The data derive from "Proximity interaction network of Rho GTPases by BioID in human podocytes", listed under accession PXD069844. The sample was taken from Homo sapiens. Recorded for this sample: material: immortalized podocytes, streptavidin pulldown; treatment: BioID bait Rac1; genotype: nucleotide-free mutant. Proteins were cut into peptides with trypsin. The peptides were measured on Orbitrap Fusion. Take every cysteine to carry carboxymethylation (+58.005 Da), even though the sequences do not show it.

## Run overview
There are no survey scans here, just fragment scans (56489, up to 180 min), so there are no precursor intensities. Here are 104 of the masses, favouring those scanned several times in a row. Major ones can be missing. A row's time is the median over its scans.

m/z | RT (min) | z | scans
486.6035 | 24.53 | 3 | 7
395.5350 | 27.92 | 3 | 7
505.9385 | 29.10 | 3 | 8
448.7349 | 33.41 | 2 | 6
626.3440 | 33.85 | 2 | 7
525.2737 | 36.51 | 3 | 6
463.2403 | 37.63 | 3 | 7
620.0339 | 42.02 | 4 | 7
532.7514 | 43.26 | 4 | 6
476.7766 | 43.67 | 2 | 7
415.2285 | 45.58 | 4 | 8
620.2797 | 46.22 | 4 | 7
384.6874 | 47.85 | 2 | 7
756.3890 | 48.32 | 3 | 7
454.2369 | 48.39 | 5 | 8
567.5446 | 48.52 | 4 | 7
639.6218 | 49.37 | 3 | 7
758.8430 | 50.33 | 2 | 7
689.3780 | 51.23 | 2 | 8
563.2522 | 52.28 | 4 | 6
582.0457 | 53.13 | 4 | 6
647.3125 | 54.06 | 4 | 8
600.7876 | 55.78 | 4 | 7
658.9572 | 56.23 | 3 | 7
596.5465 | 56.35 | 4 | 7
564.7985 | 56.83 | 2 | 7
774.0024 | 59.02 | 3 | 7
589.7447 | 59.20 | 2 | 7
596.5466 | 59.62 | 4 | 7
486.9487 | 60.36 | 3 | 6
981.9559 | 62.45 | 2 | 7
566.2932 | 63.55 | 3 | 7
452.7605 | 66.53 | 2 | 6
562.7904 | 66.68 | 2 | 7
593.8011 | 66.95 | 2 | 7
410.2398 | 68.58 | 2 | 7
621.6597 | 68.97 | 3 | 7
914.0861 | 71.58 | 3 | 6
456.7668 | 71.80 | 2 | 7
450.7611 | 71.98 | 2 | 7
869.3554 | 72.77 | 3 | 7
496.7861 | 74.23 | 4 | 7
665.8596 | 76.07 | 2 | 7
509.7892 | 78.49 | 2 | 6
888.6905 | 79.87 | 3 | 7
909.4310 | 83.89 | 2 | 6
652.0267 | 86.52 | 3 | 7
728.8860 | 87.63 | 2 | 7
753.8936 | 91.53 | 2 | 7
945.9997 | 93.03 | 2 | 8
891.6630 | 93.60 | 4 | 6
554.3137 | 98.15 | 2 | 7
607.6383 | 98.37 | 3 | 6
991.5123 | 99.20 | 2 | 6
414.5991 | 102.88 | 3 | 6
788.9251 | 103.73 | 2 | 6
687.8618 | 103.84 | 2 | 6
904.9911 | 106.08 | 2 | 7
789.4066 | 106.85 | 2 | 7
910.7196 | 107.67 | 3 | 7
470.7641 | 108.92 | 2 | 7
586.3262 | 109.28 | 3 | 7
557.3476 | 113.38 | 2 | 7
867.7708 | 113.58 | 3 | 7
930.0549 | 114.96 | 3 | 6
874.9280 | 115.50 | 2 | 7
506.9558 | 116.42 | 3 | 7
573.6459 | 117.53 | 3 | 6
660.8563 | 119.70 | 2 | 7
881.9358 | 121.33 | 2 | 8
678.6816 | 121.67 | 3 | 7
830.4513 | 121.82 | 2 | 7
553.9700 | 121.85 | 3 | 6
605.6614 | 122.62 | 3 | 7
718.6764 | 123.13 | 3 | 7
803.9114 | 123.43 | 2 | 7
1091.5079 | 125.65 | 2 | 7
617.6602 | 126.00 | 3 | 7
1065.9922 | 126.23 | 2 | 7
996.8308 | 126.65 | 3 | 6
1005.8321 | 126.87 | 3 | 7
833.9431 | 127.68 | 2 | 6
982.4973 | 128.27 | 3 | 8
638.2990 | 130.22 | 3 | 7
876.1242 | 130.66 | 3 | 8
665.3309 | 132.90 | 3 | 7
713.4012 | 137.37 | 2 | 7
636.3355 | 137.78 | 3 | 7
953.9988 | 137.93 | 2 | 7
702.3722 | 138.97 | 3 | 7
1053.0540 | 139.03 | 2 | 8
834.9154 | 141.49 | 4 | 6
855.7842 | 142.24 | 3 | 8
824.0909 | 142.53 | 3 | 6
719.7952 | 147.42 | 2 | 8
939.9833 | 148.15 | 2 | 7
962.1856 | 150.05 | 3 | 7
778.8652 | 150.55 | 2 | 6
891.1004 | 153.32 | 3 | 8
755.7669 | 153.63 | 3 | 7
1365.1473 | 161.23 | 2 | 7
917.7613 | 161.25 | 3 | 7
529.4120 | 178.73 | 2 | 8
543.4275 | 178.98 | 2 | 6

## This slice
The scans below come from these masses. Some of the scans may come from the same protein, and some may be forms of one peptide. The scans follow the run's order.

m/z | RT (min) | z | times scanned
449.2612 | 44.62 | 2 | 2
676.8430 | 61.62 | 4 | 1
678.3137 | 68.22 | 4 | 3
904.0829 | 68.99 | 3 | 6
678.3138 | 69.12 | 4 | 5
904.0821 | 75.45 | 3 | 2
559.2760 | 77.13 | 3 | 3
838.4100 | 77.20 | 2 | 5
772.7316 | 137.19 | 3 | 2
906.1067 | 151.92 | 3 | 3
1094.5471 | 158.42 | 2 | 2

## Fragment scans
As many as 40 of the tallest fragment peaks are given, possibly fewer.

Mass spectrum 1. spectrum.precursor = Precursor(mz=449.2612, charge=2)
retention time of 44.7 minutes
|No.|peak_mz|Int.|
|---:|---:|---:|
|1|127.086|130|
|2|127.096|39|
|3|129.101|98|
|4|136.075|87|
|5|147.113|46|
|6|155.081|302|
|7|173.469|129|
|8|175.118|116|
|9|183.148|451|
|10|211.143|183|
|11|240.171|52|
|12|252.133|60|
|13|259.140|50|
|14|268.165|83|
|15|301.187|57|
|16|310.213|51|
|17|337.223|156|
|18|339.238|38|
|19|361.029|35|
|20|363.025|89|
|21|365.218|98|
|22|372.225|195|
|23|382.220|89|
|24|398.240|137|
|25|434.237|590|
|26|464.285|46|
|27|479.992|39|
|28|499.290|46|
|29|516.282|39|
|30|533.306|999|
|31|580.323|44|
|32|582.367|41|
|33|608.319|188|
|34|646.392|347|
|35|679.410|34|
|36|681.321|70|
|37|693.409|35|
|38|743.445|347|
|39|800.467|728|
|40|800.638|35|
Ion assignments: 175.118 [y_1 +R] | 434.237 [y_4 +GTT] | 533.306 [y_5 +V] | 646.392 [y_6 +I] | 743.445 [y_7 +P] | 372.225 [y_7^2] | 800.467 [y_8 +G] | 155.081 [b_2 +PG] | 252.133 [b_3 +P] | 365.218 [b_4 +I] | 464.285 [b_5 +V] | 259.140 [y_2-17] | 516.282 [y_5-17] | 127.086 [a_2] | 337.223 [a_4] | 183.148 [internal-PI-28] | 211.143 [internal-PI] | 268.165 [internal-GPI] | 310.213 [internal-PIV]
Peptide: PGPIVGTTR, near certain
Protein: Lamina-associated polypeptide 2, isoforms beta/gamma (TMPO, P42167)

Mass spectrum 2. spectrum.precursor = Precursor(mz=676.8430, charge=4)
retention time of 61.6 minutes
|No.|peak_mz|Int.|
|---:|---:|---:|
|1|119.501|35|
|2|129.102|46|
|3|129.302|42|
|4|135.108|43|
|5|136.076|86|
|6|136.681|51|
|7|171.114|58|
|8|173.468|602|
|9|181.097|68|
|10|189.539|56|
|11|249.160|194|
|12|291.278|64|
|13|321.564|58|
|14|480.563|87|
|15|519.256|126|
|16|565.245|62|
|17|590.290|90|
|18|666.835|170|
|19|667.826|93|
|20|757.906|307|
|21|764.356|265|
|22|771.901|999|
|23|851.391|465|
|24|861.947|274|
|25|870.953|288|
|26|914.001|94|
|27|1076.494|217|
Ion assignments: 519.256 [y_4] | 590.290 [y_5 +A] | 764.356 [y_7 +SS] | 851.391 [y_8 +S] | 666.835 [b_12^2] | 771.901 [b_14^2 +PL] | 870.953 [b_16^2 +PT] | 861.947 [b_16-18^2]
Peptide: LREQGTESRSSTPLPTISSSAENTR, very likely
Protein: Lamina-associated polypeptide 2, isoforms beta/gamma (TMPO, P42167)

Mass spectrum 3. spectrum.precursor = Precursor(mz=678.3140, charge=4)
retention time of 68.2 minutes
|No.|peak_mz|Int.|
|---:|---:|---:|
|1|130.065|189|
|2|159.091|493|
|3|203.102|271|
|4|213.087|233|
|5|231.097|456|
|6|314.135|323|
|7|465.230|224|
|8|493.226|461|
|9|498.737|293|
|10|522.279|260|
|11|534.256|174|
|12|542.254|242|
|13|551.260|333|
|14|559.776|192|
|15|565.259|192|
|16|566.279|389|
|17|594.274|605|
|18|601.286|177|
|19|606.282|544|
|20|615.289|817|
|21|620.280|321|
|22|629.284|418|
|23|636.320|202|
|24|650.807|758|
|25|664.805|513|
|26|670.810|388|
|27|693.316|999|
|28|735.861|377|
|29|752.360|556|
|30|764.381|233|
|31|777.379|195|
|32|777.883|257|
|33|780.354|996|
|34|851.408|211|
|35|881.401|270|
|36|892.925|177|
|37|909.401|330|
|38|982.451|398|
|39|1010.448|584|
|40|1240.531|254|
Ion assignments: 493.226 [y_5] | 594.274 [y_6 +T] | 780.354 [y_7 +W] | 909.401 [y_8 +E] | 1010.448 [y_9 +T] | 1240.531 [y_11 +TE] | 522.279 [b_4] | 636.320 [b_5 +N] | 764.381 [b_6 +Q] | 851.408 [b_7 +S] | 551.260 [b_9^2 +YS] | 615.289 [b_10^2 +Q] | 650.807 [b_11^2 +A] | 735.861 [b_13^2 +GI] | 601.286 [b_16^3 +TET] | 498.737 [b_8-18^2] | 542.254 [b_9-18^2] | 606.282 [b_10-18^2] | 670.810 [b_12-17^2] | 777.379 [b_14-18^2] | 892.925 [b_16-17^2] | 203.102 [internal-TE-28] | 213.087 [internal-TE-18] | 231.097 [internal-TE] | 159.091 [imm(W)] | 777.883 [b_14-18^2 M+1]
Peptide: RVEHNQSYSQAGITETEWTSGSS[+27.9949]K, long shot; or RVEHNQSYSQAGITETEWTS[+27.9949]GSSK, long shot; or RVEHNQSYSQAGITETEWTSGS[+27.9949]SK, long shot; or RVEHNQSYSQAGIT[+27.9949]ETEWTSGSSK, long shot
Same sequence; the site is what is uncertain.
Protein: Lamina-associated polypeptide 2, isoforms beta/gamma (TMPO, P42167), if the peptide is right

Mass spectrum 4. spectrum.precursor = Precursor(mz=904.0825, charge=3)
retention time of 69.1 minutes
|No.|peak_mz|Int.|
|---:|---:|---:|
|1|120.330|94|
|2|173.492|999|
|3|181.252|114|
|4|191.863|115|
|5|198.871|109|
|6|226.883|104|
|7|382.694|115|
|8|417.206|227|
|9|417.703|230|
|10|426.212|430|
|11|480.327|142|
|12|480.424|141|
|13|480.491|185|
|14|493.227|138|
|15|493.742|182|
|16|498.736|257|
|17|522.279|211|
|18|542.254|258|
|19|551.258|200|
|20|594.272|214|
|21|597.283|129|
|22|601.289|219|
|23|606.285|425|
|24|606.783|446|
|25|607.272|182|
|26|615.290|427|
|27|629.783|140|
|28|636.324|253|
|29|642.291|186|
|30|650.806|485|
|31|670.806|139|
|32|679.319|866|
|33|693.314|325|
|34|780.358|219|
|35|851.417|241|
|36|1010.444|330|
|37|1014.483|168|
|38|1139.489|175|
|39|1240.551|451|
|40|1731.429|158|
Ion assignments: 493.227 [y_5] | 594.272 [y_6 +T] | 780.358 [y_7 +W] | 1010.444 [y_9 +TE] | 1139.489 [y_10 +E] | 1240.551 [y_11 +T] | 522.279 [b_4] | 636.324 [b_5 +N] | 382.694 [b_6^2 +Q] | 851.417 [b_7 +S] | 426.212 [b_7^2] | 1014.483 [b_8 +Y] | 551.258 [b_9^2 +S] | 615.290 [b_10^2 +Q] | 650.806 [b_11^2 +A] | 679.319 [b_12^2 +G] | 417.206 [b_7-18^2] | 417.703 [b_7-17^2] | 498.736 [b_8-18^2] | 542.254 [b_9-18^2] | 606.285 [b_10-18^2] | 606.783 [b_10-17^2] | 642.291 [b_11-17^2] | 670.806 [b_12-17^2]
Peptide: RVEHNQSYSQAGITETEWTS[+27.9949]GSSK, long shot; or RVEHNQSYSQAGITETEWTSGS[+27.9949]SK, long shot; or RVEHNQSYSQAGITETEWTSGSS[+27.9949]K, long shot
Same sequence; the site is what is uncertain.
Protein: Lamina-associated polypeptide 2, isoforms beta/gamma (TMPO, P42167)

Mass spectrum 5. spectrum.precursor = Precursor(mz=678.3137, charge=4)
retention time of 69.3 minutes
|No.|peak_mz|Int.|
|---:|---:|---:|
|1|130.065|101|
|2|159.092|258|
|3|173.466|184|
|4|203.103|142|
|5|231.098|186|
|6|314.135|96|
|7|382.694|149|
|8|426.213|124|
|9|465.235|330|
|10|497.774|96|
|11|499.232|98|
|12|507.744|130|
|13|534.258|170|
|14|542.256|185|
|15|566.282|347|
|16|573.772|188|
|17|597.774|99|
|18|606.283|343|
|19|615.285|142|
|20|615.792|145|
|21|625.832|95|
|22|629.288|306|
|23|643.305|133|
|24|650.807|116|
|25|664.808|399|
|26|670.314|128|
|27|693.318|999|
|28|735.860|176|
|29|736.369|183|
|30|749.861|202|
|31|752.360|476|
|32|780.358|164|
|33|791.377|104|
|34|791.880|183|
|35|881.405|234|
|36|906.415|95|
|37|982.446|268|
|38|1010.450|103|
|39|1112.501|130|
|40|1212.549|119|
Ion assignments: 465.235 [y_5] | 566.282 [y_6 +T] | 752.360 [y_7 +W] | 881.405 [y_8 +E] | 982.446 [y_9 +T] | 1212.549 [y_11 +TE] | 791.377 [y_15^2] | 382.694 [b_6^2] | 426.213 [b_7^2 +S] | 507.744 [b_8^2 +Y] | 629.288 [b_10^2 +S[+27.9949]Q] | 664.808 [b_11^2 +A] | 693.318 [b_12^2 +G] | 749.861 [b_13^2 +I] | 597.774 [y_11-18^2] | 499.232 [b_8-17^2] | 203.103 [internal-TE-28] | 231.098 [internal-TE] | 159.092 [imm(W)] | 791.880 [y_15^2 M+1]
Peptide: RVEHNQSYS[+27.9949]QAGITETEWTSGSSK, very likely
Protein: Lamina-associated polypeptide 2, isoforms beta/gamma (TMPO, P42167)

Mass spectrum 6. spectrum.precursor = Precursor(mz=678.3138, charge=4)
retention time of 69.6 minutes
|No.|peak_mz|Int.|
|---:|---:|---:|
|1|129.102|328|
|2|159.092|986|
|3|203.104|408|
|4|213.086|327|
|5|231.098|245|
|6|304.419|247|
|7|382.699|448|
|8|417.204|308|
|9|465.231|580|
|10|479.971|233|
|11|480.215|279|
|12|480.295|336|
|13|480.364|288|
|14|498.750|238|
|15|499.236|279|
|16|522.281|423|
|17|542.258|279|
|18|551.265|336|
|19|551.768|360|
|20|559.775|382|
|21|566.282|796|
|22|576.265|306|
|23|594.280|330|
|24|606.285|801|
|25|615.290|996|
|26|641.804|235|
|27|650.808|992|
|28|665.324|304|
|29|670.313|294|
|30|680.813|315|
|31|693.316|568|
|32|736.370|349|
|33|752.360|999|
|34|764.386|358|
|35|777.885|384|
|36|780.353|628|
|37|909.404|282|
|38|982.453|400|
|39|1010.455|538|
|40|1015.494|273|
Ion assignments: no assignments
Peptide: no confident match

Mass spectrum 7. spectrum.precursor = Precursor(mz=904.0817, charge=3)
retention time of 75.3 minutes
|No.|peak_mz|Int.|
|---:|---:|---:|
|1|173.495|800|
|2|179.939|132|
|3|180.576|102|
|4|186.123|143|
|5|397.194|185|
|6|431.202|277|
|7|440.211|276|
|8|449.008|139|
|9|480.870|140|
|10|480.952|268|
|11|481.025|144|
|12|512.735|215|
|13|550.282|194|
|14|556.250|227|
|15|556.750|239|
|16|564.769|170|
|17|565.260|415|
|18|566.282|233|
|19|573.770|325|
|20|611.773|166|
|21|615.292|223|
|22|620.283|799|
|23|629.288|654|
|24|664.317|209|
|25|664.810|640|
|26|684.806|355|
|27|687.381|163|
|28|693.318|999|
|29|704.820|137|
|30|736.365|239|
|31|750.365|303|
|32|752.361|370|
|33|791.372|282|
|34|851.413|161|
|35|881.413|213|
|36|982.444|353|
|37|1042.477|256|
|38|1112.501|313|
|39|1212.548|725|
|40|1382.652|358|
Same neutral mass as scan 5, in a different charge state, but 6 min later. A modification may sit on another residue here, which would move the fragments between the two sites. Recurring here: that scan's b_11^2, b_12^2, y_6, y_7, y_8, y_9, y_11 and y_15^2.
Ion assignments: 566.282 [y_6] | 752.361 [y_7 +W] | 881.413 [y_8 +E] | 982.444 [y_9 +T] | 556.250 [y_10^2 +E] | 1212.548 [y_11 +T] | 1382.652 [y_13 +GI] | 791.372 [y_15^2 +QA] | 550.282 [b_4] | 664.317 [b_5 +N] | 440.211 [b_7^2 +QS] | 1042.477 [b_8 +Y] | 565.260 [b_9^2 +S] | 629.288 [b_10^2 +Q] | 664.810 [b_11^2 +A] | 693.318 [b_12^2 +G] | 431.202 [b_7-18^2] | 512.735 [b_8-18^2] | 556.750 [b_9-17^2] | 620.283 [b_10-18^2] | 684.806 [b_12-17^2]
Peptide: [+27.9949]-RVEHNQSYSQAGITETEWTSGSSK, likely
Protein: Lamina-associated polypeptide 2, isoforms beta/gamma (TMPO, P42167), if the peptide is right

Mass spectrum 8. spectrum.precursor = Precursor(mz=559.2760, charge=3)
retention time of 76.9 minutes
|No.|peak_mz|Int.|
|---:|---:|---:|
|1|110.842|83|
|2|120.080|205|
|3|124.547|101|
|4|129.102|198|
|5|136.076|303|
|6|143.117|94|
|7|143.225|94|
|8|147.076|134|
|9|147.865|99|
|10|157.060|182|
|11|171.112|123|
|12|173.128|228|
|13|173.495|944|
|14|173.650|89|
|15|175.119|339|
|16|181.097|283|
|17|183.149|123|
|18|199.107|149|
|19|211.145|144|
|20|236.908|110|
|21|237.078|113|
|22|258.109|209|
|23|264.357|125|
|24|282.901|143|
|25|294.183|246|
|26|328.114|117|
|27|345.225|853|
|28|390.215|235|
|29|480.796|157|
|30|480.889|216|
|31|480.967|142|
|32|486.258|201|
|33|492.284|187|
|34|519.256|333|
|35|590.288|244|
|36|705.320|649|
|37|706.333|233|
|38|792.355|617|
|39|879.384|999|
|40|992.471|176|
Ion assignments: 175.119 [y_1 +R] | 390.215 [y_3 +NT] | 519.256 [y_4 +E] | 590.288 [y_5 +A] | 705.320 [y_6 +S[+27.9949]] | 792.355 [y_7 +S] | 879.384 [y_8 +S] | 992.471 [y_9 +I] | 486.258 [b_5] | 157.060 [b_2-18] | 258.109 [b_3-18] | 147.076 [a_2] | 171.112 [internal-TP-28] | 181.097 [internal-TP-18] | 183.149 [internal-PL-28] | 199.107 [internal-TP] | 211.145 [internal-PL]
Peptide: SSTPLPTISSS[+27.9949]AENTR, very likely
Protein: Lamina-associated polypeptide 2, isoforms beta/gamma (TMPO, P42167)

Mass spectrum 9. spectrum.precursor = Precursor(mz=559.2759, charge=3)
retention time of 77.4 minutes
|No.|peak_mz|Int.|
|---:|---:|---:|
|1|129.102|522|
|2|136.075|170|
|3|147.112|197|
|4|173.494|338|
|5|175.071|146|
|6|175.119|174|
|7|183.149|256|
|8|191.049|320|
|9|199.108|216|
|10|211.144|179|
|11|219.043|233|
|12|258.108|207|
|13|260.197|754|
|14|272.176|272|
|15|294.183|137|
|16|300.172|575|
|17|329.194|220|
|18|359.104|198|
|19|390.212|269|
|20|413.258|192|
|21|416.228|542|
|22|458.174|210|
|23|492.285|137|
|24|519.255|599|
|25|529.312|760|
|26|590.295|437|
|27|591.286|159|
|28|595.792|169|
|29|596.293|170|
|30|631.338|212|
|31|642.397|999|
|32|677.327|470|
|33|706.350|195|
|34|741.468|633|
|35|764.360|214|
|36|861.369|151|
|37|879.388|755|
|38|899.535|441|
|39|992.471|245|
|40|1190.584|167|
Same precursor as scan 8. A modification may sit on another residue here, which would move the fragments between the two sites. The peaks in common include that scan's y_1, y_3, y_4, y_5, y_8 and y_9.
Ion assignments: 175.119 [y_1 +R] | 390.212 [y_3 +NT] | 519.255 [y_4 +E] | 590.295 [y_5 +A] | 677.327 [y_6 +S] | 764.360 [y_7 +S] | 879.388 [y_8 +S[+27.9949]] | 992.471 [y_9 +I] | 1190.584 [y_11 +PT] | 595.792 [y_11^2] | 175.071 [b_2 +SS] | 861.369 [y_8-18] | 258.108 [b_3-18] | 596.293 [y_11^2 M+1]
Peptide: SSTPLPTIS[+27.9949]SSAENTR, very likely
Protein: Lamina-associated polypeptide 2, isoforms beta/gamma (TMPO, P42167)

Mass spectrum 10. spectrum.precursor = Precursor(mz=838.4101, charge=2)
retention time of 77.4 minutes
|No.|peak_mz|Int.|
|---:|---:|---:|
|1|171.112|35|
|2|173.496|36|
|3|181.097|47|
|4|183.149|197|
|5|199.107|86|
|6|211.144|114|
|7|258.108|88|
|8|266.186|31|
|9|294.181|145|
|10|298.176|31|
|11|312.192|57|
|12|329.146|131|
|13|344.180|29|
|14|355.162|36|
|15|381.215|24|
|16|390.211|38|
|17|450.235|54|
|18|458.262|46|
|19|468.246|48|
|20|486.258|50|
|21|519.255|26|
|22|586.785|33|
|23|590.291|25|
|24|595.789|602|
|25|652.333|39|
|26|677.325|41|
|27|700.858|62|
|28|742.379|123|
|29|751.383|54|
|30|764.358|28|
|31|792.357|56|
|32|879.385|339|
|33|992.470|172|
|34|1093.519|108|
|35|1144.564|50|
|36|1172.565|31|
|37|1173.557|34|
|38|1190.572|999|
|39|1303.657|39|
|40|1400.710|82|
Ion assignments: 390.211 [y_3 +NTR] | 519.255 [y_4 +E] | 590.291 [y_5 +A] | 677.325 [y_6 +S] | 792.357 [y_7 +S[+27.9949]] | 879.385 [y_8 +S] | 992.470 [y_9 +I] | 1093.519 [y_10 +T] | 1190.572 [y_11 +P] | 595.789 [y_11^2] | 1303.657 [y_12 +L] | 652.333 [y_12^2] | 1400.710 [y_13 +P] | 700.858 [y_13^2] | 751.383 [y_14^2 +T] | 486.258 [b_5] | 1172.565 [y_11-18] | 586.785 [y_11-18^2] | 742.379 [y_14-18^2] | 258.108 [b_3-18] | 355.162 [b_4-18] | 468.246 [b_5-18] | 458.262 [a_5] | 171.112 [internal-TP-28] | 181.097 [internal-TP-18] | 183.149 [internal-PL-28] | 199.107 [internal-TP] | 211.144 [internal-PL] | 294.181 [internal-TPL-18] | 312.192 [internal-TPL]
Peptide: SSTPLPTISS[+27.9949]SAENTR, toss-up; or SSTPLPTIS[+27.9949]SSAENTR, toss-up
Same sequence; the site is what is uncertain.
Protein: Lamina-associated polypeptide 2, isoforms beta/gamma (TMPO, P42167)

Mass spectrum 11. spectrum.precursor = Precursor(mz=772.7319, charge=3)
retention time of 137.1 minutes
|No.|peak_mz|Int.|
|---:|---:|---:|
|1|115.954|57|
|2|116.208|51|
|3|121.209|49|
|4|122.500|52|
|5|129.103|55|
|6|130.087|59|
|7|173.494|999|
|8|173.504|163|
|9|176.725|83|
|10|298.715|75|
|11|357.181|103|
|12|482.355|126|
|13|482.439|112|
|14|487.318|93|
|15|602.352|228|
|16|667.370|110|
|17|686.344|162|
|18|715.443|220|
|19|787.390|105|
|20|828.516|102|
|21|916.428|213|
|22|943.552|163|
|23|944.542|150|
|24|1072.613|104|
Ion assignments: 487.318 [y_4] | 602.352 [y_5 +D] | 715.443 [y_6 +L] | 828.516 [y_7 +L] | 943.552 [y_8 +D] | 686.344 [b_6] | 787.390 [b_7 +T] | 916.428 [b_8 +E] | 129.103 [y_1-18] | 130.087 [y_1-17] | 357.181 [internal-LDQ]
Peptide: KDDLDVTELTNEDLLDQLVK, very likely
Protein: Lamina-associated polypeptide 2, isoforms beta/gamma (TMPO, P42167)

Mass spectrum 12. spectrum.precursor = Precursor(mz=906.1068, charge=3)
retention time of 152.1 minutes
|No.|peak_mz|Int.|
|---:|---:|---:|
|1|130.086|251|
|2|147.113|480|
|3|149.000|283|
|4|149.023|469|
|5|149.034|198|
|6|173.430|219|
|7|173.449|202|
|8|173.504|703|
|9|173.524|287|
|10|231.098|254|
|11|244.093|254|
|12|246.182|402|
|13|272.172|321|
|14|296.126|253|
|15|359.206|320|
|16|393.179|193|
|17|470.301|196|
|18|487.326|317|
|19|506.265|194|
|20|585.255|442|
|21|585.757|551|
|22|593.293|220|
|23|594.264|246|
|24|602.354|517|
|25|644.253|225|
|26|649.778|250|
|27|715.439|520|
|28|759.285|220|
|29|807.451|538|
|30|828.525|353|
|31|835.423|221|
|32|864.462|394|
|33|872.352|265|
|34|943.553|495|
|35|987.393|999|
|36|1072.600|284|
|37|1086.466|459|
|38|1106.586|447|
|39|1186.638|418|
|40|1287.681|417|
Against scan 11, this peptide measures about 400.12 Da heavier. The peaks in common include scan 11's y_4, y_5, y_6, y_7 and y_8. Shifted by that mass: scan 11's b_6 to 1086.466 (b_9 here).
Ion assignments: 147.113 [y_1 +K] | 246.182 [y_2 +V] | 487.326 [y_4 +QL] | 602.354 [y_5 +D] | 715.439 [y_6 +L] | 828.525 [y_7 +L] | 943.553 [y_8 +D] | 1072.600 [y_9 +E] | 1186.638 [y_10 +N] | 1287.681 [y_11 +T] | 644.253 [b_5] | 759.285 [b_6 +D] | 987.393 [b_8 +LD] | 1086.466 [b_9 +V] | 594.264 [b_10^2 +T] | 130.086 [y_1-17] | 470.301 [y_4-17] | 585.255 [b_10-18^2] | 649.778 [b_11-18^2] | 231.098 [internal-TE] | 244.093 [internal-NE] | 585.757 [b_10-18^2 M+1]
Peptide: [+27.9949]-QEDKDDLDVTELTNEDLLDQLVK, very likely
Protein: Lamina-associated polypeptide 2, isoforms beta/gamma (TMPO, P42167)

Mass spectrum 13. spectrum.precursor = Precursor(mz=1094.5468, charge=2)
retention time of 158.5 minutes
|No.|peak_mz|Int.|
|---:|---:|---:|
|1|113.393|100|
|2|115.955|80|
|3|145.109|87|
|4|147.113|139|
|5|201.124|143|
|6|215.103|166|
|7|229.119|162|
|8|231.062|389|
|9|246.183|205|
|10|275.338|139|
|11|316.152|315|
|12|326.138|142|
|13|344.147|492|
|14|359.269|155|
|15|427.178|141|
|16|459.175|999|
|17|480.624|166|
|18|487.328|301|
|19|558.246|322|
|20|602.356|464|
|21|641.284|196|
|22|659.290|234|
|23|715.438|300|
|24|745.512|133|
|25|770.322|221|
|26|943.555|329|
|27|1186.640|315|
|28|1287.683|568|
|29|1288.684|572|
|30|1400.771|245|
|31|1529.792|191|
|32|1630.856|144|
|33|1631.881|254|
Against scan 11, the neutral mass is about 128.09 Da lighter. Shared peaks include scan 11's y_4, y_5, y_6 and y_8. Moved by the same mass: that scan's b_6 to 558.246 (b_5 here), b_7 to 659.290 (b_6 here).
Ion assignments: 147.113 [y_1 +K] | 246.183 [y_2 +V] | 359.269 [y_3 +L] | 487.328 [y_4 +Q] | 602.356 [y_5 +D] | 715.438 [y_6 +L] | 943.555 [y_8 +DL] | 1186.640 [y_10 +NE] | 1287.683 [y_11 +T] | 1400.771 [y_12 +L] | 1529.792 [y_13 +E] | 1630.856 [y_14 +T] | 231.062 [b_2 +DD] | 344.147 [b_3 +L] | 459.175 [b_4 +D] | 558.246 [b_5 +V] | 659.290 [b_6 +T] | 326.138 [b_3-18] | 641.284 [b_6-18] | 770.322 [b_7-18] | 316.152 [a_3] | 201.124 [internal-VT] | 215.103 [internal-DV] | 229.119 [internal-DL] | 1288.684 [y_11 M+1]
Peptide: DDLDVTELTNEDLLDQLVK, near certain
Protein: Lamina-associated polypeptide 2, isoforms beta/gamma (TMPO, P42167)

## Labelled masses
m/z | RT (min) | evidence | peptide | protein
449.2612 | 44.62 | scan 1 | PGPIVGTTR | TMPO
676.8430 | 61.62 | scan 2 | LREQGTESRSSTPLPTISSSAENTR | TMPO
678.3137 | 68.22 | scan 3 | RVEHNQSYSQAGITETEWTSGSS[+27.9949]K (only a guess) | TMPO, if the peptide is right
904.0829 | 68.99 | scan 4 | RVEHNQSYSQAGITETEWTS[+27.9949]GSSK (site uncertain) | TMPO
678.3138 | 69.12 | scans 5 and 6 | RVEHNQSYS[+27.9949]QAGITETEWTSGSSK | TMPO
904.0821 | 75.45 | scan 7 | [+27.9949]-RVEHNQSYSQAGITETEWTSGSSK (uncertain) | TMPO, if the peptide is right
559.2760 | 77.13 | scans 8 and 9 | SSTPLPTISSS[+27.9949]AENTR | TMPO
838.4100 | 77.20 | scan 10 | SSTPLPTISS[+27.9949]SAENTR (site uncertain) | TMPO
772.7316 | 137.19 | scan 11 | KDDLDVTELTNEDLLDQLVK | TMPO
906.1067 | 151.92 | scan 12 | [+27.9949]-QEDKDDLDVTELTNEDLLDQLVK | TMPO
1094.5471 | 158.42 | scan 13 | DDLDVTELTNEDLLDQLVK | TMPO

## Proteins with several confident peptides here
- Scans 1, 2, 4, 5, 8, 9, 10, 11, 12 and 13: 7 peptides of Lamina-associated polypeptide 2, isoforms beta/gamma (TMPO, P42167). These scans cover residues 104-126, 131-139, 149-173 and 216-239 of its 454 residues. Scans 3 and 7 may belong here too.